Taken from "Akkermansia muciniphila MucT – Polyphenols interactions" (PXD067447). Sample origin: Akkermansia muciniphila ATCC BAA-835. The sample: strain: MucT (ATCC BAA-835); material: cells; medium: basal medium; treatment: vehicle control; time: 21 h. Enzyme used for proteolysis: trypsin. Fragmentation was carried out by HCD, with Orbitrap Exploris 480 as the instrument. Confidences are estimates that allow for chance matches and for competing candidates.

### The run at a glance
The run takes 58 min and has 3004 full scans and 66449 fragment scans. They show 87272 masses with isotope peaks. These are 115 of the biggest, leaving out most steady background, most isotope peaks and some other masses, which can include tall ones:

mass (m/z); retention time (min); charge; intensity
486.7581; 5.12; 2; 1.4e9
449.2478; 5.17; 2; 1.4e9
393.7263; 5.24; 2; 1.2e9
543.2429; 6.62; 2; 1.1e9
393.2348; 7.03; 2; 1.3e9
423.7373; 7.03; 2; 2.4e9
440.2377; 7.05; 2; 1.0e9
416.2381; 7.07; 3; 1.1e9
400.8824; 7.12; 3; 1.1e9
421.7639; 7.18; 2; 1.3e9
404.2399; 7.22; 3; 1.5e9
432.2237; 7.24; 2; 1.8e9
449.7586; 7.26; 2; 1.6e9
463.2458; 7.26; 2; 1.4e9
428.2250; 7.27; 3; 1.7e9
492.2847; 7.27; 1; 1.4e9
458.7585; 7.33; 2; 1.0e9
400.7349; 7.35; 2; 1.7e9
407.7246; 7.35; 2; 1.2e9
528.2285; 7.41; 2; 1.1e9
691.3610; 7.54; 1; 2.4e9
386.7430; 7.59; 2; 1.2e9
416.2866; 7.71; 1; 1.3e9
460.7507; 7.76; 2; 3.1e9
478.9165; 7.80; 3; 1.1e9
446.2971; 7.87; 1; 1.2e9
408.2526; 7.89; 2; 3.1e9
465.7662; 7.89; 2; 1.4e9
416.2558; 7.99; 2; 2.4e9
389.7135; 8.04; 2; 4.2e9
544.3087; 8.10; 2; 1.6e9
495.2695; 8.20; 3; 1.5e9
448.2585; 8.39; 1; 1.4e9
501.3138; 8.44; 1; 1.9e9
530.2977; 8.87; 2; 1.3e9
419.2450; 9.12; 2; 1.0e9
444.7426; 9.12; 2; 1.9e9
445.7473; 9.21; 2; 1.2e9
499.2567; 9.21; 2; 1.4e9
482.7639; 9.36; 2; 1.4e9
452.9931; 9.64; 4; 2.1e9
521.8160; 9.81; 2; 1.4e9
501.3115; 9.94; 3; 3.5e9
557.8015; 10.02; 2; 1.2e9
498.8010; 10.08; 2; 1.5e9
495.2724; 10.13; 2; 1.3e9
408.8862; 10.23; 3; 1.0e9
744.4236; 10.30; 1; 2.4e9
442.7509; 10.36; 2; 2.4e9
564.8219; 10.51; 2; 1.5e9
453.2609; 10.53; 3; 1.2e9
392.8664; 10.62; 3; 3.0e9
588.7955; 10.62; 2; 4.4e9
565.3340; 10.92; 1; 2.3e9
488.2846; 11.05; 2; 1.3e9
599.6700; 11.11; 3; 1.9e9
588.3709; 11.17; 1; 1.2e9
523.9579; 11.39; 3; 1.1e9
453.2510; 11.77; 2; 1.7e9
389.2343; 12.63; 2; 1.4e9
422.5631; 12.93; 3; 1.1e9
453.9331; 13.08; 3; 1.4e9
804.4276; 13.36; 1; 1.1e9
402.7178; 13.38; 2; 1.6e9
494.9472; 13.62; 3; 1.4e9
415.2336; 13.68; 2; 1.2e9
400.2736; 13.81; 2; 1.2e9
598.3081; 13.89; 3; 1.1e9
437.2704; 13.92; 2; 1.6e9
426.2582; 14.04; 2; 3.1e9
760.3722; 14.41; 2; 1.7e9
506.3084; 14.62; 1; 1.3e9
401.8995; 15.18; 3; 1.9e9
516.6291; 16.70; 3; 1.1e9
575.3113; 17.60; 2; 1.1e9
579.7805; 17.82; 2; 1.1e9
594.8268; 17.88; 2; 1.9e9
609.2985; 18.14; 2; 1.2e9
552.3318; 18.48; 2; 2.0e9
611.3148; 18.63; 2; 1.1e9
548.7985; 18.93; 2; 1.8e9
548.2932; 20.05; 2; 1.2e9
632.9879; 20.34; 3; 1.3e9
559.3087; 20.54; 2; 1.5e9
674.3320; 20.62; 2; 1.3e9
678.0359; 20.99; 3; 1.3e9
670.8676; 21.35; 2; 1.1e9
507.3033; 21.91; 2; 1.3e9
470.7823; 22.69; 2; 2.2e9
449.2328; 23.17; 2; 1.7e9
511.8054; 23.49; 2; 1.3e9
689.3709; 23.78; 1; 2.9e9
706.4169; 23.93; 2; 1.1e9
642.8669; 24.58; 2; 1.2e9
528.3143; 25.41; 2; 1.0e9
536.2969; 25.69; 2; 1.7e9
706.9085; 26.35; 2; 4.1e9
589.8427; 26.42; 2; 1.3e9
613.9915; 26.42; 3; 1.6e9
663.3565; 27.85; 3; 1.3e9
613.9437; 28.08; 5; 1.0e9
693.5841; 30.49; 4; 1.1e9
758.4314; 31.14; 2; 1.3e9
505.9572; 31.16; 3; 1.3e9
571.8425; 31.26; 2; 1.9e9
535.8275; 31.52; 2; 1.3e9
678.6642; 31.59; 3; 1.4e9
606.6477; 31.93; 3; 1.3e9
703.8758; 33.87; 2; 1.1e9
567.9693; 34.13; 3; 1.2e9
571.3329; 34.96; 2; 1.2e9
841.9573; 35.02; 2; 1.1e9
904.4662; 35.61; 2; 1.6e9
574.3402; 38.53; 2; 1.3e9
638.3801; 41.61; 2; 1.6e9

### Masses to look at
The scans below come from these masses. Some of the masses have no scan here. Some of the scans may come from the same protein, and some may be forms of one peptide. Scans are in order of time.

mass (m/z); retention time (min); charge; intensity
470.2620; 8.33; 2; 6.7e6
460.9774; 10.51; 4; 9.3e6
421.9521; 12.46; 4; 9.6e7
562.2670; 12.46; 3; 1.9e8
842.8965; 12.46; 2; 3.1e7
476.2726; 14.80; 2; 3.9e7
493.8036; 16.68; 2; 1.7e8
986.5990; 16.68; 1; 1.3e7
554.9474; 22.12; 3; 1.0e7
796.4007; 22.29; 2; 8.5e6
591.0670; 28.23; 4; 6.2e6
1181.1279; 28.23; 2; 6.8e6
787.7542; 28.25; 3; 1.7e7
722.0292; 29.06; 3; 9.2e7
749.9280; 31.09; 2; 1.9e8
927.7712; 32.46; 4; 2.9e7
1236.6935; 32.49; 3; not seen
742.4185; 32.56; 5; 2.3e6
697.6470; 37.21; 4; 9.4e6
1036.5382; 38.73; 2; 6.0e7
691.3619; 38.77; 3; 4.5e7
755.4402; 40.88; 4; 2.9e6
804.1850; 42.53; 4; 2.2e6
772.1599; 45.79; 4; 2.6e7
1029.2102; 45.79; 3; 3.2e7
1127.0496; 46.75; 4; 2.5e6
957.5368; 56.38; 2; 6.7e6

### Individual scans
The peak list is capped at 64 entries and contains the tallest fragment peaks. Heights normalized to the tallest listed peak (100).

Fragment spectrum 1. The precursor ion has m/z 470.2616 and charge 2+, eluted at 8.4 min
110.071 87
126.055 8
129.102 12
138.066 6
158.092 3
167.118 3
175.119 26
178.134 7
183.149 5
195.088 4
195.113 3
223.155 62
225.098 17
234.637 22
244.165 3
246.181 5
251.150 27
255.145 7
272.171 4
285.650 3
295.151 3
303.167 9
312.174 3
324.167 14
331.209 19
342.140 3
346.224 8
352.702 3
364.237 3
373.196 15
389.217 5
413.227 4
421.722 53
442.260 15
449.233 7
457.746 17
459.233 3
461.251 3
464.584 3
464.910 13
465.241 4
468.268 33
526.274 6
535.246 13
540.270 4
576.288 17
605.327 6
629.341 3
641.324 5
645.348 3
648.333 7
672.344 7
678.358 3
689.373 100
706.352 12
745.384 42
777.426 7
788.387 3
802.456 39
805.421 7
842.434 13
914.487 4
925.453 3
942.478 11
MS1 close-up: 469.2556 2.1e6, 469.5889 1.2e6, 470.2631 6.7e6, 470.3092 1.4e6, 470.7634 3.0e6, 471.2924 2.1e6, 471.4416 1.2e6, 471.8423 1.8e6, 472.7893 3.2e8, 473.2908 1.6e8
Candidates:
#1 HILYTHR - 0.99
Fragment matches: 110.071 is immonium H; 158.092 is y1-NH3+; 175.119 is y1+; 223.155 is a2+; 251.150 is b2+; 255.145 is b4-H2O++; 295.151 is y2-NH3+; 312.174 is y2+; 346.224 is b3-H2O+; 364.237 is b3+; 413.227 is y3+; 576.288 is y4+; 672.344 is y5-NH3+; 689.373 is y5+; 802.456 is y6+

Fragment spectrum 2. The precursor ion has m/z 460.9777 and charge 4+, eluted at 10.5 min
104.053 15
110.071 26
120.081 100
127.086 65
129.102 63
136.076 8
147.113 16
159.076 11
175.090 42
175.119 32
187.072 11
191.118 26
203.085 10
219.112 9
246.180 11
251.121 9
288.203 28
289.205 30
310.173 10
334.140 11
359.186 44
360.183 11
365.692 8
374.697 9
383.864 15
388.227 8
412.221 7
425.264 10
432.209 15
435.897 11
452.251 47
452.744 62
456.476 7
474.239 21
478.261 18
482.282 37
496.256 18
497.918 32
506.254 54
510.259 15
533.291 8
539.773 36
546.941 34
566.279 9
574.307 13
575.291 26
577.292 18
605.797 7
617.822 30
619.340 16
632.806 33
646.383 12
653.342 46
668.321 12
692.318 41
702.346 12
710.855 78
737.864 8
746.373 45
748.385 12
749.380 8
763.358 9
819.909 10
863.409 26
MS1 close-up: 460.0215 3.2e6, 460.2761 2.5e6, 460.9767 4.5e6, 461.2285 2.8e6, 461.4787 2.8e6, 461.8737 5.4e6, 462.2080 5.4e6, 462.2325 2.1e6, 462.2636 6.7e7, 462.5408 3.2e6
Candidates:
#1 RAMFADASKDEHGHLR - 0.99
Fragment matches: 104.053 is immonium M; 110.071 is immonium H; 120.081 is immonium F; 159.076 is int(AS); 175.090 is int(AM-CO); 175.119 is y1+; 187.072 is int(AD); 191.118 is int(FA-CO); 203.085 is int(AM); 219.112 is int(FA); 288.203 is y2+; 310.173 is y5++; 334.140 is int(FAD); 359.186 is b3+; 360.183 is y9+++; 365.692 is y6-H2O++; 374.697 is y6++; 383.864 is y10+++; 425.264 is y3+; 432.209 is y7++; 456.476 is prec-H2O++++; 478.261 is a4+; 482.282 is y4+; 496.256 is y8++; 506.254 is b4+; 539.773 is y9++; 566.279 is y10-H2O++; 575.291 is y10++; 577.292 is b5+; 619.340 is y5+; 632.806 is y11++; 668.321 is y12++; 692.318 is b6+; 748.385 is y6+; 763.358 is b7+; 863.409 is y7+

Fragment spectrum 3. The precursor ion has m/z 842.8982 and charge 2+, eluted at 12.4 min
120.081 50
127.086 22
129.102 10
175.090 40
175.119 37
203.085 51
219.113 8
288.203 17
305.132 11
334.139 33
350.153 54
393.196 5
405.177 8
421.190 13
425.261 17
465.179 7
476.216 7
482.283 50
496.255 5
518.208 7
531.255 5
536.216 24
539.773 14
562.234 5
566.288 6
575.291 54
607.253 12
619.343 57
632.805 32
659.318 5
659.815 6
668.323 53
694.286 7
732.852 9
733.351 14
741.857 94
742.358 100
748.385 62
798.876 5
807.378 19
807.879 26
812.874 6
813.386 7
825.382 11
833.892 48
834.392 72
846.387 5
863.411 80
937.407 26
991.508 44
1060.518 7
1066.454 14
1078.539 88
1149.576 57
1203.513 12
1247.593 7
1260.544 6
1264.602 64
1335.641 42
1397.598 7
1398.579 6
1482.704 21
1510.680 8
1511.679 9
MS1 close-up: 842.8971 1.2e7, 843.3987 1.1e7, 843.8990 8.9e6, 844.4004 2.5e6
Compared with scan 2, the neutral mass is about 156.10 Da lighter. Recurring here: scan 2's y5+, y6+, y7+, y8++, y9++, y10++, y11++ and y12++. Moved by the same mass: scan 2's b3+ to 203.085 (b2+ here), b4+ to 350.153 (b3+ here), b5+ to 421.190 (b4+ here), b6+ to 536.216 (b5+ here), b7+ to 607.253 (b6+ here).
Candidates:
#1 AMFADASKDEHGHLR - 0.99
Fragment matches: 120.081 is immonium F; 175.090 is a2+; 175.119 is y1+; 203.085 is b2+; 219.113 is int(FA); 288.203 is y2+; 334.139 is int(FAD); 350.153 is b3+; 393.196 is a4+; 405.177 is int(FADA); 421.190 is b4+; 425.261 is y3+; 465.179 is int(MFAD); 482.283 is y4+; 496.255 is y8++; 518.208 is b5-H2O+; 531.255 is y9-NH3++; 536.216 is b5+; 539.773 is y9++; 566.288 is y10-H2O++; 575.291 is y10++; 607.253 is b6+; 619.343 is y5+; 632.805 is y11++; 659.318 is y12-H2O++; 659.815 is y12-NH3++; 668.323 is y12++; 694.286 is b7+; 732.852 is y13-H2O++; 733.351 is y13-NH3++; 741.857 is y13++; 742.358 is y13++ 13C; 748.385 is y6+; 807.378 is y14++; 807.879 is y14++ 13C; 833.892 is prec-H2O++; 834.392 is prec-H2O++ 13C; 846.387 is y7-NH3+; 863.411 is y7+; 937.407 is b9+; 991.508 is y8+; 1066.454 is b10+; 1078.539 is y9+; 1149.576 is y10+; 1203.513 is b11+; 1264.602 is y11+; 1335.641 is y12+; 1397.598 is b13+; 1482.704 is y13+; 1510.680 is b14+; 1511.679 is b14+ 13C

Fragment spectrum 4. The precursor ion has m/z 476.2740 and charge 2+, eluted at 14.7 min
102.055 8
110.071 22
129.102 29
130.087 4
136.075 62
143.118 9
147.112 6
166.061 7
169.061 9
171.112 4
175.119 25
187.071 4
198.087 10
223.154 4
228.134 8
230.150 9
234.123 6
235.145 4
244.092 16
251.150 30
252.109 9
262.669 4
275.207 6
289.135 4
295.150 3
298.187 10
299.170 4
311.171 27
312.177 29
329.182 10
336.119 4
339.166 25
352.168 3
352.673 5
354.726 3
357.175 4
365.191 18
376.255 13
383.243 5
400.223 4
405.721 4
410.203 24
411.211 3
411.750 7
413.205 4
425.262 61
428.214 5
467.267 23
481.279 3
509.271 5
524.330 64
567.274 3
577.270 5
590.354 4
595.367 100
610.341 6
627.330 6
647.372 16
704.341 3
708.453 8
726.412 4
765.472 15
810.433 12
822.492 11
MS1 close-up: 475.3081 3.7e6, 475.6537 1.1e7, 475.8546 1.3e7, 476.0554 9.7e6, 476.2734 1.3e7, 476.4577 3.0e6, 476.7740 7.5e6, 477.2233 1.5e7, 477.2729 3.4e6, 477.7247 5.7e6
Candidates:
#1 EGGLAVIHR - 0.99
Fragment matches: 102.055 is a1+; 110.071 is immonium H; 143.118 is int(GL-CO); 169.061 is b2-H2O+; 171.112 is int(GL); 175.119 is y1+; 187.071 is b2+; 228.134 is int(GGL); 244.092 is b3+; 262.669 is y4++; 295.150 is y2-NH3+; 298.187 is y5++; 299.170 is int(GGLA); 312.177 is y2+; 329.182 is a4+; 339.166 is b4-H2O+; 354.726 is y6++; 357.175 is b4+; 383.243 is y7++; 410.203 is b5-H2O+; 411.750 is y8++; 425.262 is y3+; 428.214 is b5+; 467.267 is prec-H2O++; 509.271 is b6-H2O+; 524.330 is y4+; 595.367 is y5+; 708.453 is y6+; 765.472 is y7+; 822.492 is y8+
Further peaks fit a co-eluting peptide: LHNPDYGKKPSEVVYGDVTKK/5 at m/z 475.65, with 147.112 is y1+; 251.150 is b2+; 275.207 is y2+; 365.191 is b3+; 376.255 is y3+; 577.270 is b5+; 590.354 is y5+; 647.372 is y6+; 810.433 is y7+

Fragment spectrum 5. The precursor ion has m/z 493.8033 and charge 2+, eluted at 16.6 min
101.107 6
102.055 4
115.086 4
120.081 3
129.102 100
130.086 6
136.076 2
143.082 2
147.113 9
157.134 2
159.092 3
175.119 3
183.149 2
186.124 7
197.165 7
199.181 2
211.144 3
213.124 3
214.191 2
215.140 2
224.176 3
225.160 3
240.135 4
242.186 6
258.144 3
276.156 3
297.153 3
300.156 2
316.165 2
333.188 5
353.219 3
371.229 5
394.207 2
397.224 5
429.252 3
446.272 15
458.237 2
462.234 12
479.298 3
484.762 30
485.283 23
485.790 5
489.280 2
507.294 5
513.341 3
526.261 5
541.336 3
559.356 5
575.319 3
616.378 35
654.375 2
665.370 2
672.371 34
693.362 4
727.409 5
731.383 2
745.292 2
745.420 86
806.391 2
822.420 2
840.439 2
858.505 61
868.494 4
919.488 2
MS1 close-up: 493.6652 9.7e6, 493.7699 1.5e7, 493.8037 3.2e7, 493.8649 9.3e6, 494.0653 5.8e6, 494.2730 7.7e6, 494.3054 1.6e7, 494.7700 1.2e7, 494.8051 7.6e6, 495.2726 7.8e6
Candidates:
#1 KLEGIITGR - 0.99
Fragment matches: 101.107 is a1+; 102.055 is immonium E; 175.119 is y1+; 214.191 is a2+; 215.140 is int(IT); 224.176 is b2-H2O+; 225.160 is b2-NH3+; 242.186 is b2+; 300.156 is int(LEG); 316.165 is y3-NH3+; 333.188 is y3+; 353.219 is b3-H2O+; 371.229 is b3+; 446.272 is y4+; 513.341 is a5+; 541.336 is b5+; 559.356 is y5+; 616.378 is y6+; 727.409 is y7-H2O+; 745.420 is y7+; 858.505 is y8+

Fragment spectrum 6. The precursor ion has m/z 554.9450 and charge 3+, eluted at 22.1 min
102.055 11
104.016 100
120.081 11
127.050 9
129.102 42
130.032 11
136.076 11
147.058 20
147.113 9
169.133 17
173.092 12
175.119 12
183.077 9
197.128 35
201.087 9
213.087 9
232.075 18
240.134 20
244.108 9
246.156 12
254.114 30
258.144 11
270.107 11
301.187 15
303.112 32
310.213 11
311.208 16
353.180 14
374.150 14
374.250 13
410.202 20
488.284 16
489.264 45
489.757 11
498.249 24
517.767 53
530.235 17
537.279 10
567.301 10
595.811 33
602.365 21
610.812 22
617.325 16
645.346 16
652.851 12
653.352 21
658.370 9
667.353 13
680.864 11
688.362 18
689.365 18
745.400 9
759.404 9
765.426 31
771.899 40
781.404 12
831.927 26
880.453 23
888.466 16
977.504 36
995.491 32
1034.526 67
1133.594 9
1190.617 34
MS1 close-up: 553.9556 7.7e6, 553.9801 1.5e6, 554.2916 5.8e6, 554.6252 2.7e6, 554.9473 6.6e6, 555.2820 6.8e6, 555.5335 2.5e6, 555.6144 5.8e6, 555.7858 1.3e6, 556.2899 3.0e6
Candidates:
#1 C[Propionamide]GAAVGVGPDYLDRAK - 0.70
Fragment matches: 129.102 is y1-H2O+; 136.076 is immonium Y; 147.058 is a1+; 147.113 is y1+; 213.087 is int(PD); 232.075 is b2+; 270.107 is int(GPD); 303.112 is b3+; 374.150 is b4+; 374.250 is y3+; 517.767 is y9++; 530.235 is b6+; 567.301 is y10++; 595.811 is y11++; 602.365 is y5+; 645.346 is y12++; 680.864 is y13++; 765.426 is y6+; 880.453 is y7+; 977.504 is y8+; 1034.526 is y9+; 1133.594 is y10+; 1190.617 is y11+

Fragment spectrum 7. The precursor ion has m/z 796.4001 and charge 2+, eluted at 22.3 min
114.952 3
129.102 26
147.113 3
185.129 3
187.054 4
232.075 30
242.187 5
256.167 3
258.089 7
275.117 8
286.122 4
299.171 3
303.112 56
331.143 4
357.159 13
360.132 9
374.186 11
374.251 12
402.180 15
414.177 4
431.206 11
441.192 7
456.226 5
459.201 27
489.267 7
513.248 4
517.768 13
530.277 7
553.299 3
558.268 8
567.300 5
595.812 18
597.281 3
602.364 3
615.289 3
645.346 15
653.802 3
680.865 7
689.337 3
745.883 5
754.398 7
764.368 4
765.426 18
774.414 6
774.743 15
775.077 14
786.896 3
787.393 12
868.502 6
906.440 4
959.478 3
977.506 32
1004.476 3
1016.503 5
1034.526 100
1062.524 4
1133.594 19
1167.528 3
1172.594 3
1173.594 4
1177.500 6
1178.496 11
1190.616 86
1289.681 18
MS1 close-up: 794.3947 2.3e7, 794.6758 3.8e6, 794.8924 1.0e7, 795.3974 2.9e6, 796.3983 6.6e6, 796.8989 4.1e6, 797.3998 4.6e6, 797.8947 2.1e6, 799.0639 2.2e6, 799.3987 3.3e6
Candidates:
#1 CGAAVGVGPDYLDRAK - 0.99
Fragment matches: 129.102 is y1-H2O+; 147.113 is y1+; 232.075 is b3+; 256.167 is int(VGV); 275.117 is a4+; 299.171 is int(GAAV); 303.112 is b4+; 374.186 is a5+; 374.251 is y3+; 402.180 is b5+; 431.206 is a6+; 441.192 is b6-H2O+; 459.201 is b6+; 517.768 is y9++; 530.277 is a7+; 558.268 is b7+; 567.300 is y10++; 595.812 is y11++; 597.281 is b8-H2O+; 602.364 is y5+; 615.289 is b8+; 645.346 is y12++; 680.865 is y13++; 765.426 is y6+; 787.393 is prec-H2O++; 977.506 is y8+; 1034.526 is y9+; 1133.594 is y10+; 1173.594 is y11-NH3+; 1190.616 is y11+; 1289.681 is y12+

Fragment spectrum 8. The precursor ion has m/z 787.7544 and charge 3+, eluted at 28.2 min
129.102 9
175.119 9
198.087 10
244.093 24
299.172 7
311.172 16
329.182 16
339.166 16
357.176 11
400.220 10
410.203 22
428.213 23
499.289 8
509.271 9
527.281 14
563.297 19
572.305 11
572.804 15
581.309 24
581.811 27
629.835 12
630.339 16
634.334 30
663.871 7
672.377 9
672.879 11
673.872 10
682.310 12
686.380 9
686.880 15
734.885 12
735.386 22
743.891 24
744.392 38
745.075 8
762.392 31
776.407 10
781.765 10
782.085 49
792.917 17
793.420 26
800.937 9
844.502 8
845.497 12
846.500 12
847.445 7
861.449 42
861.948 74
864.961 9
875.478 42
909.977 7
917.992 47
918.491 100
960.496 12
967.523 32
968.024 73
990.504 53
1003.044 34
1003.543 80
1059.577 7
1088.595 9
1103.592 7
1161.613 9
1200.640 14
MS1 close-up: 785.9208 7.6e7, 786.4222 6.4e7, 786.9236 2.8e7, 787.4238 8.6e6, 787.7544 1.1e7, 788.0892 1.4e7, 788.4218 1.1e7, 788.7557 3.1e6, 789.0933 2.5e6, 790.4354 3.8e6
Compared with scan 4, the neutral mass is about 1409.71 Da heavier. Shared peaks include that scan's b3+, b4+, b5+ and y1+. Moved by the same mass, divided by the ion's charge: that scan's y4++ to 967.523 (y17++ here), y5++ to 1003.044 (y18++ here), y6++ to 1059.577 (y19++ here).
Candidates:
#1 EGGLAVIHRNNPIDIQAAMVSR - 0.99
Fragment matches: 175.119 is y1+; 244.093 is b3+; 299.172 is int(GGLA); 329.182 is a4+; 339.166 is b4-H2O+; 357.176 is b4+; 400.220 is a5+; 410.203 is b5-H2O+; 428.213 is b5+; 499.289 is a6+; 509.271 is b6-H2O+; 527.281 is b6+; 563.297 is y5+; 572.305 is b11-H2O++; 572.804 is b11-H2O++ 13C; 581.309 is b11++; 581.811 is b11++ 13C; 629.835 is b12++; 630.339 is b12++ 13C; 634.334 is y6+; 686.380 is b13++; 734.885 is b14-H2O++; 735.386 is b14-H2O++ 13C; 743.891 is b14++; 744.392 is b14++ 13C; 762.392 is y7+; 782.085 is prec-NH3+++; 792.917 is y14++; 793.420 is y14++ 13C; 861.449 is y15++; 861.948 is y15++ 13C; 875.478 is y8+; 917.992 is y16++; 918.491 is y16++ 13C; 967.523 is y17++; 990.504 is y9+; 1003.044 is y18++; 1003.543 is y18++ 13C; 1059.577 is y19++; 1103.592 is y10+; 1161.613 is b11+; 1200.640 is y11+

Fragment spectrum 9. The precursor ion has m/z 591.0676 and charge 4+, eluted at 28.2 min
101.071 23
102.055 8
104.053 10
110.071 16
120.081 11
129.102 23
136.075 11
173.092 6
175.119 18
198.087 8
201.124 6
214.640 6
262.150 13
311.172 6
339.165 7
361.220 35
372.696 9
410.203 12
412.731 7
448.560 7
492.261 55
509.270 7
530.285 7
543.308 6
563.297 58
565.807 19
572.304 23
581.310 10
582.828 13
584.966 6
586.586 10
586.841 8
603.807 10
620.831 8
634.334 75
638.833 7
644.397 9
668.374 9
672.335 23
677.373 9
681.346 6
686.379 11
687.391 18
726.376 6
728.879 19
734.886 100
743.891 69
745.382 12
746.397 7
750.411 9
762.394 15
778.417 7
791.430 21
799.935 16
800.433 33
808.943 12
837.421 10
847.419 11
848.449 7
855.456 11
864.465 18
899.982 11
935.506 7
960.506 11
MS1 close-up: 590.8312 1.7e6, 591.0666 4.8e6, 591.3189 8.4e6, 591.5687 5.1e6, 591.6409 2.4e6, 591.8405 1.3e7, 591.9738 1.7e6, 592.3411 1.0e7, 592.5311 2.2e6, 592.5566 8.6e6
The same neutral mass as scan 8, in a different charge state and at about the same time. The peaks in common include that scan's b11++, b13++, b14++, y1+, y5+, y6+ and y7+.
Candidates:
#1 EGGLAVIHRNNPIDIQAAMVSR - 0.90
Fragment matches: 101.071 is immonium Q; 102.055 is a1+; 104.053 is immonium M; 110.071 is immonium H; 175.119 is y1+; 262.150 is y2+; 339.165 is b4-H2O+; 361.220 is y3+; 372.696 is y7-H2O++; 410.203 is b5-H2O+; 492.261 is y4+; 509.270 is b6-H2O+; 563.297 is y5+; 572.304 is b11-H2O++; 581.310 is b11++; 620.831 is b12-H2O++; 634.334 is y6+; 677.373 is b13-H2O++; 686.379 is b13++; 734.886 is b14-H2O++; 743.891 is b14++; 762.394 is y7+; 791.430 is b15-H2O++; 800.433 is b15++; 855.456 is b16-H2O++; 864.465 is b16++; 899.982 is b17++; 935.506 is b18++

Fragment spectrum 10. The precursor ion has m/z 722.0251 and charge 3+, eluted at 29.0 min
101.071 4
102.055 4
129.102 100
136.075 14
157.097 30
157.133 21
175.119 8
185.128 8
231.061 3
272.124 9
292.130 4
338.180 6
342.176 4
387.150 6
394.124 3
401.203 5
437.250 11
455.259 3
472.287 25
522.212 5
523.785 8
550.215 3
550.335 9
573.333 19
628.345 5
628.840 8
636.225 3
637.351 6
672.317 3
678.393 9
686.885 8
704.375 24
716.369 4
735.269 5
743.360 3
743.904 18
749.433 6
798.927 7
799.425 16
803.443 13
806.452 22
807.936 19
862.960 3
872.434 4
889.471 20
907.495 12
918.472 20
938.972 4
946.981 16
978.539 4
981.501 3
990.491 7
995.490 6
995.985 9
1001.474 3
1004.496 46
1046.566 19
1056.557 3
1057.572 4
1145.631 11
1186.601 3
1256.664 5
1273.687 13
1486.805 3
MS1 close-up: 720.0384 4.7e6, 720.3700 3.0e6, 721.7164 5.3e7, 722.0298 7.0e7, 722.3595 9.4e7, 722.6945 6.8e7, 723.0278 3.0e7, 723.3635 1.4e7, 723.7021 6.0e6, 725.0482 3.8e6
Candidates:
#1 GVDDYQNVQVKDVMTPLSR - 0.90
Fragment matches: 101.071 is immonium Q; 129.102 is a2+; 136.075 is immonium Y; 157.097 is b2+; 175.119 is y1+; 231.061 is int(DD); 272.124 is b3+; 292.130 is int(YQ); 342.176 is int(QNV); 387.150 is b4+; 394.124 is int(DDY); 455.259 is y4-NH3+; 472.287 is y4+; 523.785 is y9++; 550.215 is b5+; 573.333 is y5+; 628.345 is y11-H2O++; 628.840 is y11-NH3++; 637.351 is y11++; 672.317 is b12-H2O++; 686.885 is y12++; 704.375 is y6+; 743.904 is y13++; 798.927 is y14-H2O++; 799.425 is y14-NH3++; 803.443 is y7+; 807.936 is y14++; 889.471 is y15++; 918.472 is y8+; 946.981 is y16++; 995.490 is b18++; 995.985 is y17-NH3++; 1004.496 is y17++; 1046.566 is y9+; 1145.631 is y10+; 1256.664 is y11-NH3+; 1273.687 is y11+; 1486.805 is y13+
Further peaks fit a co-eluting peptide: AIDTLKLEGDEATGAQIVYR/3 at m/z 721.71, with 185.128 is b2+; 338.180 is y2+; 401.203 is b4+; 437.250 is y3+; 550.335 is y4+; 678.393 is y5+; 749.433 is y6+; 806.452 is y7+; 907.495 is y8+; 978.539 is y9+; 1056.557 is b10+

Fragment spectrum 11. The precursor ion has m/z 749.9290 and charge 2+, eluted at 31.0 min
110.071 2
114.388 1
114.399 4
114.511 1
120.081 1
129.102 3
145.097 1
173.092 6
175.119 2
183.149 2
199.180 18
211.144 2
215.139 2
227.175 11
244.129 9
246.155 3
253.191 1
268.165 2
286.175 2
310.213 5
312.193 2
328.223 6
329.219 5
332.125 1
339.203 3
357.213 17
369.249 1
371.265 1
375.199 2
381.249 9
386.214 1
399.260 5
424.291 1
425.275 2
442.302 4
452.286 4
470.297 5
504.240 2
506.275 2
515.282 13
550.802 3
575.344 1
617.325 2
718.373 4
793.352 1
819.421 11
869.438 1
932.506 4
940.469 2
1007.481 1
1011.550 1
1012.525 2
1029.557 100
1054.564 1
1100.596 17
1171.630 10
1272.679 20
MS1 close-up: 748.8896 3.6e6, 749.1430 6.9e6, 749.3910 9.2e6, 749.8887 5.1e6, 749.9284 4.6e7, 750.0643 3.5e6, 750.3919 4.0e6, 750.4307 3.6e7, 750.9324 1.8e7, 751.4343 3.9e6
Candidates:
#1 LITAAPITTIEEAR - 0.99
Fragment matches: 145.097 is int(TA-CO); 173.092 is int(TA); 175.119 is y1+; 183.149 is int(PI-CO); 199.180 is a2+; 211.144 is int(PI); 215.139 is int(IT); 227.175 is b2+; 244.129 is int(TAA); 246.155 is y2+; 268.165 is int(ITA-H2O); 286.175 is int(ITA); 310.213 is b3-H2O+; 312.193 is int(PIT); 328.223 is b3+; 357.213 is int(ITAA); 371.265 is a4+; 375.199 is y3+; 381.249 is b4-H2O+; 399.260 is b4+; 442.302 is a5+; 452.286 is b5-H2O+; 470.297 is b5+; 504.240 is y4+; 506.275 is y9-H2O++; 515.282 is y9++; 550.802 is y10++; 617.325 is y5+; 718.373 is y6+; 819.421 is y7+; 932.506 is y8+; 1011.550 is y9-H2O+; 1012.525 is y9-NH3+; 1029.557 is y9+; 1100.596 is y10+; 1171.630 is y11+; 1272.679 is y12+

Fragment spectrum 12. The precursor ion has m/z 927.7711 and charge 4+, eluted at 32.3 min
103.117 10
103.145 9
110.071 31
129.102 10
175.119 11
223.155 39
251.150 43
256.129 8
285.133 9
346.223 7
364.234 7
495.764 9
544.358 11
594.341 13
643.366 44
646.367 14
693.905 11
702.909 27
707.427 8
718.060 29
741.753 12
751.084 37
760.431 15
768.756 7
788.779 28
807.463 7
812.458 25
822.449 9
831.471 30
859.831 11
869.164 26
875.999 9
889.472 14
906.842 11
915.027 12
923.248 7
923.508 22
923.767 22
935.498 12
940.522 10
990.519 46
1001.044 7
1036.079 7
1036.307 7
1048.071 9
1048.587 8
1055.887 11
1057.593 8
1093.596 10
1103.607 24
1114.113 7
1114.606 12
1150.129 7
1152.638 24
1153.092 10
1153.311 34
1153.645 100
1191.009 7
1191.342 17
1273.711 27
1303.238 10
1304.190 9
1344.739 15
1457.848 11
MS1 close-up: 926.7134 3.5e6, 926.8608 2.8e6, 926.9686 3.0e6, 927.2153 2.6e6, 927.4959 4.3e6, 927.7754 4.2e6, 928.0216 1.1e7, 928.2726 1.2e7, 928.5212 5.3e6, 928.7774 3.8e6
Relative to scan 1, this peptide measures about 2768.55 Da heavier. Shared peaks include scan 1's b2+, b3+ and y1+.
Candidates:
#1 HILYTHRIEKLPLVDEHGVLAGLITETDIQKR - 0.99
Fragment matches: 110.071 is immonium H; 175.119 is y1+; 223.155 is a2+; 251.150 is b2+; 346.223 is b3-H2O+; 364.234 is b3+; 495.764 is y8++; 544.358 is y4+; 646.367 is b10++; 693.905 is b11-H2O++; 702.909 is b11++; 718.060 is b18+++; 751.084 is b19+++; 760.431 is y6+; 768.756 is y21+++; 788.779 is b20+++; 807.463 is y15++; 812.458 is b21+++; 831.471 is b22+++; 869.164 is b23+++; 875.999 is y16++; 889.472 is y7+; 906.842 is b24+++; 915.027 is b15++; 923.508 is prec-NH3++++; 940.522 is y17++; 990.519 is y8+; 1048.071 is b17++; 1103.607 is y9+; 1152.638 is y21++; 1153.311 is y30+++; 1153.645 is y30+++ 13C; 1191.009 is y31+++; 1191.342 is y31+++ 13C; 1273.711 is y11+; 1303.238 is b23++; 1344.739 is y12+; 1457.848 is y13+

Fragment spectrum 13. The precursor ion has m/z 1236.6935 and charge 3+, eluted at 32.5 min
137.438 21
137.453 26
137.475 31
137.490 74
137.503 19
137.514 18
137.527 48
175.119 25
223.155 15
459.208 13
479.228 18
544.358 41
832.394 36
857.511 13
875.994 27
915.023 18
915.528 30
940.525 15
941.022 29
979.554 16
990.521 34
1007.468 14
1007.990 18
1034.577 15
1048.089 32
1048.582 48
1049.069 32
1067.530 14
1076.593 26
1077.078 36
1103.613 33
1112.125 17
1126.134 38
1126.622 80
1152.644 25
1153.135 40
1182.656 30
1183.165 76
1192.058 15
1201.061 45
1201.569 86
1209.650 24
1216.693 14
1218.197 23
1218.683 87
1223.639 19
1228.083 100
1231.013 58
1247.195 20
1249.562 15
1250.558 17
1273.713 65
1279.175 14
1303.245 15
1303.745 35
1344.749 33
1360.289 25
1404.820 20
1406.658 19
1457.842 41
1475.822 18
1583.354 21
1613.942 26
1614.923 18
The same neutral mass as scan 12, in a different charge state and at about the same time. The peaks in common include that scan's y8+, y9+, y11+, y12+, y13+, y16++, y17++ and y21++.
Candidates:
#1 HILYTHRIEKLPLVDEHGVLAGLITETDIQKR - 0.99
Fragment matches: 175.119 is y1+; 223.155 is a2+; 459.208 is int(ETDI); 544.358 is y4+; 857.511 is b14++; 875.994 is y16++; 915.023 is b15++; 915.528 is b15++ 13C; 940.525 is y17++; 941.022 is y17++ 13C; 979.554 is b16++; 990.521 is y8+; 1034.577 is b8+; 1048.089 is b17++; 1048.582 is b17++ 13C; 1076.593 is b18++; 1103.613 is y9+; 1126.134 is b19++; 1152.644 is y21++; 1182.656 is b20++; 1183.165 is b20++ 13C; 1209.650 is b21-NH3++; 1216.693 is y10+; 1218.197 is b21++; 1231.013 is prec-NH3+++; 1273.713 is y11+; 1303.245 is b23++; 1303.745 is b23++ 13C; 1344.749 is y12+; 1404.820 is b11+; 1457.842 is y13+; 1613.942 is y15+; 1614.923 is b13+

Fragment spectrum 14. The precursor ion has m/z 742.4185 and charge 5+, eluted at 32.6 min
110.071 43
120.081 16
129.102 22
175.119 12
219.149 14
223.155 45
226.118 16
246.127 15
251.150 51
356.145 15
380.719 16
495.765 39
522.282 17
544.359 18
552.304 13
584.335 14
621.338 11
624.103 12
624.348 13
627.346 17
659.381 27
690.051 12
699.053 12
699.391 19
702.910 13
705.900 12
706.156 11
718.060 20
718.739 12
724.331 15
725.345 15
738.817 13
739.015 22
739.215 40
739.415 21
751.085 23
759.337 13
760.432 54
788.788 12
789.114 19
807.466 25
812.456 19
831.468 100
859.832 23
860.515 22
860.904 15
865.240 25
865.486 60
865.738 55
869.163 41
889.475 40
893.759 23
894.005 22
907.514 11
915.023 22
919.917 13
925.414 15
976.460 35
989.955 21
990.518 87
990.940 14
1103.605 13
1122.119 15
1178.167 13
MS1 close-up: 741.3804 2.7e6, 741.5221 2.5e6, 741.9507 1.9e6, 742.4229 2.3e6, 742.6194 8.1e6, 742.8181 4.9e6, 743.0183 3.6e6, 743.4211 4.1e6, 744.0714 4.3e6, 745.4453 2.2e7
Same neutral mass as scan 12, in a different charge state and at about the same time. Shared peaks include that scan's y1+, y4+, y6+, y7+, y8+, y8++, y9+ and y15++.
Candidates:
#1 HILYTHRIEKLPLVDEHGVLAGLITETDIQKR - 0.98
Fragment matches: 110.071 is immonium H; 175.119 is y1+; 223.155 is a2+; 251.150 is b2+; 380.719 is y6++; 495.765 is y8++; 544.359 is y4+; 552.304 is y9++; 584.335 is y16+++; 627.346 is y17+++; 659.381 is y5+; 699.053 is b17+++; 699.391 is b17+++ 13C; 702.910 is b11++; 718.060 is b18+++; 738.817 is prec-H2O^5; 739.015 is prec-NH3^5; 739.215 is prec-NH3^5 13C; 739.415 is prec-NH3^5 13C2; 751.085 is b19+++; 760.432 is y6+; 788.788 is b20+++; 807.466 is y15++; 812.456 is b21+++; 831.468 is b22+++; 869.163 is b23+++; 889.475 is y7+; 915.023 is b15++; 990.518 is y8+; 1103.605 is y9+

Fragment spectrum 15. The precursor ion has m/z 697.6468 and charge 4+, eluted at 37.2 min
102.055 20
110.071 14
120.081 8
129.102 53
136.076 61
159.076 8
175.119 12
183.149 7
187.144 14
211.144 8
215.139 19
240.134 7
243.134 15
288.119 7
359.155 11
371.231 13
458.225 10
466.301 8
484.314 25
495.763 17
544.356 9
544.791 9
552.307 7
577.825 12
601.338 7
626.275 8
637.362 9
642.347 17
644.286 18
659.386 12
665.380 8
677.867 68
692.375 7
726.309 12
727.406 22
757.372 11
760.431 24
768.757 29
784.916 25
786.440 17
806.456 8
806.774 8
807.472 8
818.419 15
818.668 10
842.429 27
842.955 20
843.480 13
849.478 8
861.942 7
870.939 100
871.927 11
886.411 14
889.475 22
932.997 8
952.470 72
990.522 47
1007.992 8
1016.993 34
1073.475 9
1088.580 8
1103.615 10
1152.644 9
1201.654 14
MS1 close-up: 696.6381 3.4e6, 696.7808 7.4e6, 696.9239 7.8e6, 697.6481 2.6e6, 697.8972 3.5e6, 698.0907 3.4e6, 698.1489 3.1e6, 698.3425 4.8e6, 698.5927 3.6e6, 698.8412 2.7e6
Against scan 12, this peptide measures about 920.50 Da lighter. Shared peaks include scan 12's y6+, y7+, y8+, y8++, y9+, y15++, y21++ and y21+++.
Candidates:
#1 IEKLPLVDEHGVLAGLITETDIQKR - 0.99
Fragment matches: 102.055 is immonium E; 110.071 is immonium H; 175.119 is y1+; 215.139 is a2+; 243.134 is b2+; 371.231 is b3+; 466.301 is b4-H2O+; 484.314 is b4+; 495.763 is y8++; 544.356 is y4+; 552.307 is y9++; 637.362 is y11++; 642.347 is y5-NH3+; 659.386 is y5+; 760.431 is y6+; 768.757 is y21+++; 786.440 is b15++; 806.456 is y22+++; 807.472 is y15++; 889.475 is y7+; 990.522 is y8+; 1103.615 is y9+; 1152.644 is y21++
Further peaks fit a co-eluting peptide: TGEAVGEIEYGDDVAELSILREHMR/4 at m/z 698.09, with 159.076 is b2+; 288.119 is b3+; 359.155 is b4+; 458.225 is b5+; 644.286 is b7+; 757.372 is b8+; 886.411 is b9+

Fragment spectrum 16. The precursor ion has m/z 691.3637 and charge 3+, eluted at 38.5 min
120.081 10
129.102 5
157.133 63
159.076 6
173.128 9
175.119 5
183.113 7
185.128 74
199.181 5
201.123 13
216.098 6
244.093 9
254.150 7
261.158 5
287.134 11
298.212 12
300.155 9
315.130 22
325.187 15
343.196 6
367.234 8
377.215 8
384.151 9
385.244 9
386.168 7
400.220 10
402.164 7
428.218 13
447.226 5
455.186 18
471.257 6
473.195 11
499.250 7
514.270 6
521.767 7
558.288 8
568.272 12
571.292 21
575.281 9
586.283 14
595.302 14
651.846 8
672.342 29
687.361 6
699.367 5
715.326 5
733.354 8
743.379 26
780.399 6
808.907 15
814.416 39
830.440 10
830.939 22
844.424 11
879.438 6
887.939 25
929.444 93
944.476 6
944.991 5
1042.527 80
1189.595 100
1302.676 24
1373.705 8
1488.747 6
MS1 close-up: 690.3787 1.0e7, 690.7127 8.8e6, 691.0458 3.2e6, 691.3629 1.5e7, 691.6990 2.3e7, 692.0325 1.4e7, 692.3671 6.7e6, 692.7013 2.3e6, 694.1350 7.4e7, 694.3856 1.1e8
Candidates:
#1 ALISAGADALFIDAATGHTTR - 0.99
Fragment matches: 120.081 is immonium F; 157.133 is a2+; 159.076 is int(SA); 173.128 is int(IS-CO); 175.119 is y1+; 183.113 is int(IS-H2O); 185.128 is b2+; 201.123 is int(IS); 216.098 is int(SAG); 244.093 is int(GAD); 261.158 is int(LF); 287.134 is int(SAGA); 298.212 is b3+; 300.155 is int(DAL); 315.130 is int(AGAD); 367.234 is b4-H2O+; 377.215 is y3+; 385.244 is b4+; 447.226 is int(DALF); 514.270 is y4+; 521.767 is y10++; 571.292 is y5+; 595.302 is y11++; 651.846 is y12++; 672.342 is y6+; 687.361 is y13++; 699.367 is b8+; 743.379 is y7+; 780.399 is y15++; 808.907 is y16++; 814.416 is y8+; 844.424 is y17++; 887.939 is y18++; 929.444 is y9+; 944.476 is y19++; 1042.527 is y10+; 1189.595 is y11+; 1302.676 is y12+; 1373.705 is y13+; 1488.747 is y14+

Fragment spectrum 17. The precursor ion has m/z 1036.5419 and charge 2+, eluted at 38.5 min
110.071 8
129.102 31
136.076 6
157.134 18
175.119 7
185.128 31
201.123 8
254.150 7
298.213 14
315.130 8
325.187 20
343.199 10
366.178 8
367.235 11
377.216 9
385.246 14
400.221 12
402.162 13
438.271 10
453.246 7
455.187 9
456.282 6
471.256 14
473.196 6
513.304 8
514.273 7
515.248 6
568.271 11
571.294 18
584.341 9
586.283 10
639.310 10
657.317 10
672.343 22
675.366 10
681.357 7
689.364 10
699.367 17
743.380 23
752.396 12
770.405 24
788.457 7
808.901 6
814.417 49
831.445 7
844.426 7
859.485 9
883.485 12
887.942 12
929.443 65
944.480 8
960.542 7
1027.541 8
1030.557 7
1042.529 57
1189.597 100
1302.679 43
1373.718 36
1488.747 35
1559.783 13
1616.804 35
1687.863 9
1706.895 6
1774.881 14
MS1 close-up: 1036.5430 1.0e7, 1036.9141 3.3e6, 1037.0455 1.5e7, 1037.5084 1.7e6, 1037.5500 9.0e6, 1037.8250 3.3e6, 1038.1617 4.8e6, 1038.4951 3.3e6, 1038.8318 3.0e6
The same neutral mass as scan 16, in a different charge state and at about the same time. The peaks in common include scan 16's y11+, y12+, y13+, y14+, y16++, y17++, y18++ and y19++.
Candidates:
#1 ALISAGADALFIDAATGHTTR - 0.99
Fragment matches: 110.071 is immonium H; 157.134 is a2+; 175.119 is y1+; 185.128 is b2+; 201.123 is int(IS); 298.213 is b3+; 315.130 is int(AGAD); 367.235 is b4-H2O+; 377.216 is y3+; 385.246 is b4+; 438.271 is b5-H2O+; 456.282 is b5+; 513.304 is b6+; 514.273 is y4+; 571.294 is y5+; 584.341 is b7+; 672.343 is y6+; 681.357 is b8-H2O+; 699.367 is b8+; 743.380 is y7+; 752.396 is b9-H2O+; 770.405 is b9+; 808.901 is y16++; 814.417 is y8+; 844.426 is y17++; 883.485 is b10+; 887.942 is y18++; 929.443 is y9+; 944.480 is y19++; 1027.541 is prec-H2O++; 1030.557 is b11+; 1042.529 is y10+; 1189.597 is y11+; 1302.679 is y12+; 1373.718 is y13+; 1488.747 is y14+; 1559.783 is y15+; 1616.804 is y16+; 1774.881 is y18+

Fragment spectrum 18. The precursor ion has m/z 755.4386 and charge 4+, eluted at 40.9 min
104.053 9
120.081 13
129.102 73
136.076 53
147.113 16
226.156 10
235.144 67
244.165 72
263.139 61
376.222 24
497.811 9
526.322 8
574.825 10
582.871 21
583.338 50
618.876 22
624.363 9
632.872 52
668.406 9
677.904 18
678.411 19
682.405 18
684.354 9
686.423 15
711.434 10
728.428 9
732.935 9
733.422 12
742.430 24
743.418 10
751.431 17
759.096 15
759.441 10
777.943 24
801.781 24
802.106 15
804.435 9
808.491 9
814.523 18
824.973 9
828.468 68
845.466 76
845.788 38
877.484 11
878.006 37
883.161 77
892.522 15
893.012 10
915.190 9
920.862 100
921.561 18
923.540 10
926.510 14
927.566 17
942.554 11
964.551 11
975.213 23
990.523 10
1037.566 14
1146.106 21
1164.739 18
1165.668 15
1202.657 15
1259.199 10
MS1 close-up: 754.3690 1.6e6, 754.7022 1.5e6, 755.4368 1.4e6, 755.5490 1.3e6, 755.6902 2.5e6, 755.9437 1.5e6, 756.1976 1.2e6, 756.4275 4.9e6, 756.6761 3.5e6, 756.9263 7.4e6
Candidates:
#1 KLTDRPIVAGNVVTAEGAADLIKAGVQAIK - 0.90
Fragment matches: 129.102 is y1-H2O+; 147.113 is y1+; 497.811 is b9++; 526.322 is b10++; 574.825 is b11-NH3++; 583.338 is b11++; 624.363 is b12-NH3++; 632.872 is b12++; 677.904 is y14++; 678.411 is y14++ 13C; 682.405 is b13++; 686.423 is y7+; 732.935 is b14++; 733.422 is y15-H2O++; 742.430 is y15++; 759.441 is b15-H2O++; 777.943 is y16++; 814.523 is y8+; 828.468 is y17++; 878.006 is y18++; 926.510 is y28+++; 1037.566 is b21-H2O++; 1165.668 is b11+

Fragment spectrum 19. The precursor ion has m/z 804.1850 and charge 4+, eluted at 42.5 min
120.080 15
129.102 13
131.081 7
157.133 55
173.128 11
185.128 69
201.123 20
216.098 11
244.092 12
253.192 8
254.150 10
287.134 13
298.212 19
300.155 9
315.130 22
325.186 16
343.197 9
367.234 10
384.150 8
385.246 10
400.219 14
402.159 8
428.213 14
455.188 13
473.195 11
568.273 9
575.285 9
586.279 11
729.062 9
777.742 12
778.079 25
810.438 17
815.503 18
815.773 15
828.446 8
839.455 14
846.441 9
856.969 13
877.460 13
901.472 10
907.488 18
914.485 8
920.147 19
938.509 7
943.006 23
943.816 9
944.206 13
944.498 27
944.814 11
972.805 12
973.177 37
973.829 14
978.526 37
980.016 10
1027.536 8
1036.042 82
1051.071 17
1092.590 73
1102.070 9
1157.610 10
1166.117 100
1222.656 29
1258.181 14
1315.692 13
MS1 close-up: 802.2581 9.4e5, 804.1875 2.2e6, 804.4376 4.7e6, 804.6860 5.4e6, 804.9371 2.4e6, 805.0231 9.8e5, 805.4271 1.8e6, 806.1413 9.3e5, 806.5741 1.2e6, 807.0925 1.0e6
Against scan 16, the neutral mass is about 1141.64 Da heavier. Shared peaks include that scan's b2+, b3+ and b4+. Shifted by that mass, divided by the ion's charge: scan 16's y10++ to 1092.590 (y20++ here), y11++ to 1166.117 (y21++ here), y12++ to 1222.656 (y22++ here), y13++ to 1258.181 (y23++ here).
Candidates:
#1 ALISAGADALFIDAATGHTTRVMDVVSNLRK - 0.99
Fragment matches: 120.080 is immonium F; 129.102 is y1-H2O+; 157.133 is a2+; 173.128 is int(IS-CO); 185.128 is b2+; 201.123 is int(IS); 216.098 is int(SAG); 244.092 is int(GAD); 287.134 is int(SAGA); 298.212 is b3+; 300.155 is int(DAL); 315.130 is int(AGAD); 367.234 is b4-H2O+; 385.246 is b4+; 400.219 is int(VVSN); 777.742 is y21+++; 778.079 is y21+++ 13C; 815.503 is y7+; 828.446 is y14++; 856.969 is y15++; 877.460 is y24+++; 907.488 is y16++; 920.147 is y26+++; 943.006 is y17++; 943.816 is y27+++; 978.526 is y18++; 1027.536 is b21++; 1036.042 is y19++; 1092.590 is y20++; 1157.610 is y21-NH3++; 1166.117 is y21++; 1222.656 is y22++; 1258.181 is y23++; 1315.692 is y24++

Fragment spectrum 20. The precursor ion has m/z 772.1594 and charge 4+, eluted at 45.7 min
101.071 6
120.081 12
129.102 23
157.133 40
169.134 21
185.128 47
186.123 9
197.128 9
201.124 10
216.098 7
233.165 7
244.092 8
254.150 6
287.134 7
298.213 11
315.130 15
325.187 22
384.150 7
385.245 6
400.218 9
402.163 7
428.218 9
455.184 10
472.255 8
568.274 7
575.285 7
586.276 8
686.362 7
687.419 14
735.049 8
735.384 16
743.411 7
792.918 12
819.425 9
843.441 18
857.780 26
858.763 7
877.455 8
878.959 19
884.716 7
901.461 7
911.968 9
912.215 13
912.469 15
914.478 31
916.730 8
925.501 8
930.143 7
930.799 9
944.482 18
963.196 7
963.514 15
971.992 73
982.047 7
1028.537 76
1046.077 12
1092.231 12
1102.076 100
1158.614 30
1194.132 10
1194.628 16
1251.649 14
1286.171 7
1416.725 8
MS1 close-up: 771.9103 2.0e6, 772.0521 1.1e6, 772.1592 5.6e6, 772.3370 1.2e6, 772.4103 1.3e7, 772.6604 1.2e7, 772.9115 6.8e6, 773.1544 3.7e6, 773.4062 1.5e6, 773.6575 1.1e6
Relative to scan 19, the neutral mass is about 128.10 Da lighter. The peaks in common include scan 19's b2+, b3+ and b4+. Shifted by that mass, divided by the ion's charge: scan 19's y15++ to 792.918 (y14++ here), y16++ to 843.441 (y15++ here), y17++ to 878.959 (y16++ here), y18++ to 914.478 (y17++ here), y19++ to 971.992 (y18++ here).
Candidates:
#1 ALISAGADALFIDAATGHTTRVMDVVSNLR - 0.99
Fragment matches: 120.081 is immonium F; 157.133 is a2+; 185.128 is b2+; 201.124 is int(IS); 216.098 is int(SAG); 244.092 is int(GAD); 287.134 is int(SAGA); 298.213 is b3+; 315.130 is int(AGAD); 385.245 is b4+; 400.218 is int(VVSN); 472.255 is y4-NH3+; 687.419 is y6+; 735.049 is y20+++; 735.384 is y20+++ 13C; 792.918 is y14++; 843.441 is y15++; 877.455 is y25+++; 878.959 is y16++; 914.478 is y17++; 930.143 is y27+++; 971.992 is y18++; 1028.537 is y19++; 1102.076 is y20++; 1158.614 is y21++; 1194.132 is y22++; 1194.628 is y22++ 13C; 1251.649 is y23++

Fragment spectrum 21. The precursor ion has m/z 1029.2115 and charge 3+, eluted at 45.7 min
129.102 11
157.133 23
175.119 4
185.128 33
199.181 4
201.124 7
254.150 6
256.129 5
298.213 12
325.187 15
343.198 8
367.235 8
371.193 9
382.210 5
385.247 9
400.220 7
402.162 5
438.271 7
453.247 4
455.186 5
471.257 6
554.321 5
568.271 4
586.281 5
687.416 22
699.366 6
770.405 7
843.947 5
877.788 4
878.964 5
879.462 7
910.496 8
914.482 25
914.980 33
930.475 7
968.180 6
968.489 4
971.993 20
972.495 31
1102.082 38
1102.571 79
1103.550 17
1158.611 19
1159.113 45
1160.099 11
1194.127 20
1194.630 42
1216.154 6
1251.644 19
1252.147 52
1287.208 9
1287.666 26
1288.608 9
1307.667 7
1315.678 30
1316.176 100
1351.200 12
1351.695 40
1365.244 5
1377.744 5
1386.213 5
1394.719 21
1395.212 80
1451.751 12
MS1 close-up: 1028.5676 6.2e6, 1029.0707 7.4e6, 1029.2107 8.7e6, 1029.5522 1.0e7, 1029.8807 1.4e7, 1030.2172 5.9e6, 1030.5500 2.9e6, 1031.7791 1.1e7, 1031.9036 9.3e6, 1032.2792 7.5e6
Same neutral mass as scan 20, in a different charge state and at about the same time. Shared peaks include scan 20's y6+, y16++, y17++, y18++, y20++, y21++, y22++ and y23++.
Candidates:
#1 ALISAGADALFIDAATGHTTRVMDVVSNLR - 0.90
Fragment matches: 157.133 is a2+; 175.119 is y1+; 185.128 is b2+; 298.213 is b3+; 367.235 is b4-H2O+; 371.193 is int(ADAL); 385.247 is b4+; 400.220 is int(VVSN); 438.271 is b5-H2O+; 687.416 is y6+; 699.366 is b8+; 770.405 is b9+; 878.964 is y16++; 879.462 is y16++ 13C; 914.482 is y17++; 914.980 is y17++ 13C; 971.993 is y18++; 972.495 is y18++ 13C; 1102.082 is y20++; 1158.611 is y21++; 1159.113 is y21++ 13C; 1194.127 is y22++; 1194.630 is y22++ 13C; 1251.644 is y23++; 1252.147 is y23++ 13C; 1315.678 is y25++; 1351.200 is y26++; 1386.213 is y27-NH3++; 1394.719 is y27++

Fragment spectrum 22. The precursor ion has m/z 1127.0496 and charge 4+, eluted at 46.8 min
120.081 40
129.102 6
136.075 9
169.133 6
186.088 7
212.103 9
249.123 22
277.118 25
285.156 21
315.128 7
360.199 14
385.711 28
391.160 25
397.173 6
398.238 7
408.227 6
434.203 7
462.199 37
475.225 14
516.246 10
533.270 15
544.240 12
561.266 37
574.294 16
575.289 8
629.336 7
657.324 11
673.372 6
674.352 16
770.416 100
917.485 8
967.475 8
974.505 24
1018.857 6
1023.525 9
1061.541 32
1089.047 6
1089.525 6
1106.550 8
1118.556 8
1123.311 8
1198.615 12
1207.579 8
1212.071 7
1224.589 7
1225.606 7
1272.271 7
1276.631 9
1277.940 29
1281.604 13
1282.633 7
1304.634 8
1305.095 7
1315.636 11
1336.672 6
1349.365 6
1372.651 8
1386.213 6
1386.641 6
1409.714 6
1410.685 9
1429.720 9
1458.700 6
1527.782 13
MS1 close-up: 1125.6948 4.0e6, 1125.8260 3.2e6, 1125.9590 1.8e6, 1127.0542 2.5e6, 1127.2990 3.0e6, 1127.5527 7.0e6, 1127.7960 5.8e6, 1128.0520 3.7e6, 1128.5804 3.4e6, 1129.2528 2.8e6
Candidates:
#1 FENAVIPNPVTVNKDMTLEEVHQIMMDQGYSGFPVVDANR - 0.90
Fragment matches: 120.081 is immonium F; 136.075 is immonium Y; 186.088 is int(NA); 212.103 is int(PN); 249.123 is a2+; 277.118 is b2+; 285.156 is int(NAV); 315.128 is int(ENA); 360.199 is y3+; 385.711 is y7++; 391.160 is b3+; 398.238 is int(NAVI); 408.227 is int(PNPV); 434.203 is a4+; 462.199 is b4+; 475.225 is y4+; 533.270 is a5+; 544.240 is b5-NH3+; 561.266 is b5+; 574.294 is y5+; 657.324 is b6-NH3+; 674.352 is b6+; 770.416 is y7+; 917.485 is y8+; 974.505 is y9+; 1061.541 is y10+; 1207.579 is y32+++; 1224.589 is y11+; 1277.940 is y34+++; 1315.636 is y35+++

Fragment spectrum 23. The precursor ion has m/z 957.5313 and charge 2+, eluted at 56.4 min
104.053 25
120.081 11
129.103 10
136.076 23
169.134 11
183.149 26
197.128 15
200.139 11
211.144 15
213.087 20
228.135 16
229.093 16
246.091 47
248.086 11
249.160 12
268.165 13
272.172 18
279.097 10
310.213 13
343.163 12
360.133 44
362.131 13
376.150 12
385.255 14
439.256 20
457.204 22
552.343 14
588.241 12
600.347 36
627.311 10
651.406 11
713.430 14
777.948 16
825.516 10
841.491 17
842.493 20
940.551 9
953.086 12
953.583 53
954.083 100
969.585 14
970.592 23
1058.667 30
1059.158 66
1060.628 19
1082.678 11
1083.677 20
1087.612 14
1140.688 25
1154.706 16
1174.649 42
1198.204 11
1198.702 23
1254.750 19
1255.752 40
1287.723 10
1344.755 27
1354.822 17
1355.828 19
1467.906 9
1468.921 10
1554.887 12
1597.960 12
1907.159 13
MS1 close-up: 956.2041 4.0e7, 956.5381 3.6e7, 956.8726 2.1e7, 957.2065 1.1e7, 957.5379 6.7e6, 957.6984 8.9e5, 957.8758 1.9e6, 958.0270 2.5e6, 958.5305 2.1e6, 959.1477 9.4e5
Candidates:
#1 [Delta:H(2)C(2)]-ADFPLGLSFDDVLLLPR - 0.85
Fragment matches: 120.081 is immonium F; 213.087 is b2+; 272.172 is y2+; 385.255 is y3+; 457.204 is b4+; 627.311 is b6+; 777.948 is y14++; 825.516 is y7+; 940.551 is y8+; 1087.612 is y9+; 1174.649 is y10+; 1287.723 is y11+; 1344.755 is y12+; 1554.887 is y14+

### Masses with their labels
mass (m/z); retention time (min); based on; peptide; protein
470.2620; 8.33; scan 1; HILYTHR; guaB
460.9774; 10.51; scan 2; RAMFADASKDEHGHLR; guaB
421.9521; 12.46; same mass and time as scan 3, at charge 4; AMFADASKDEHGHLR; guaB
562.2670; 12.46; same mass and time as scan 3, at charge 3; AMFADASKDEHGHLR; guaB
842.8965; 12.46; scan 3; AMFADASKDEHGHLR; guaB
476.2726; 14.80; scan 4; EGGLAVIHR; guaB
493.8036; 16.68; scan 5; KLEGIITGR; guaB
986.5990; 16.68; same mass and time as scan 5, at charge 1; KLEGIITGR; guaB
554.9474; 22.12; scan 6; C[Propionamide]GAAVGVGPDYLDRAK (uncertain); guaB, if the peptide is right
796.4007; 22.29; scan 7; CGAAVGVGPDYLDRAK; guaB
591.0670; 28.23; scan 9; EGGLAVIHRNNPIDIQAAMVSR; guaB
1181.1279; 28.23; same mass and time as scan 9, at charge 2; EGGLAVIHRNNPIDIQAAMVSR; guaB
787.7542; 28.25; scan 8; EGGLAVIHRNNPIDIQAAMVSR; guaB
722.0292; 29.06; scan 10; GVDDYQNVQVKDVMTPLSR; guaB
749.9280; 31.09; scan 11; LITAAPITTIEEAR; guaB
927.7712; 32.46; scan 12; HILYTHRIEKLPLVDEHGVLAGLITETDIQKR; guaB
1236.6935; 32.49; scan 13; HILYTHRIEKLPLVDEHGVLAGLITETDIQKR; guaB
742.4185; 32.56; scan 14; HILYTHRIEKLPLVDEHGVLAGLITETDIQKR; guaB
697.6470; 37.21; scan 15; IEKLPLVDEHGVLAGLITETDIQKR; guaB
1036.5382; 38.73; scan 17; ALISAGADALFIDAATGHTTR; guaB
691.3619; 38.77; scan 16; ALISAGADALFIDAATGHTTR; guaB
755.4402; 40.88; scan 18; KLTDRPIVAGNVVTAEGAADLIKAGVQAIK; guaB
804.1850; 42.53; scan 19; ALISAGADALFIDAATGHTTRVMDVVSNLRK; guaB
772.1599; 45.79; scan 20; ALISAGADALFIDAATGHTTRVMDVVSNLR; guaB
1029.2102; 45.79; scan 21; ALISAGADALFIDAATGHTTRVMDVVSNLR; guaB
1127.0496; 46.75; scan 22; FENAVIPNPVTVNKDMTLEEVHQIMMDQGYSGFPVVDANR; guaB
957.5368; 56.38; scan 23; [Delta:H(2)C(2)]-ADFPLGLSFDDVLLLPR; guaB

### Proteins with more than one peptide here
- Scans 1, 2, 3, 4, 5, 7, 8, 9, 10, 11, 12, 13, 14, 15, 16, 17, 18, 19, 20, 21, 22 and 23: 17 peptides of Inosine-5'-monophosphate dehydrogenase (guaB, B2UQ38). These scans cover residues 2-18, 63-84, 88-136 and 140-295 of its 483 residues. Scan 6 may belong here too.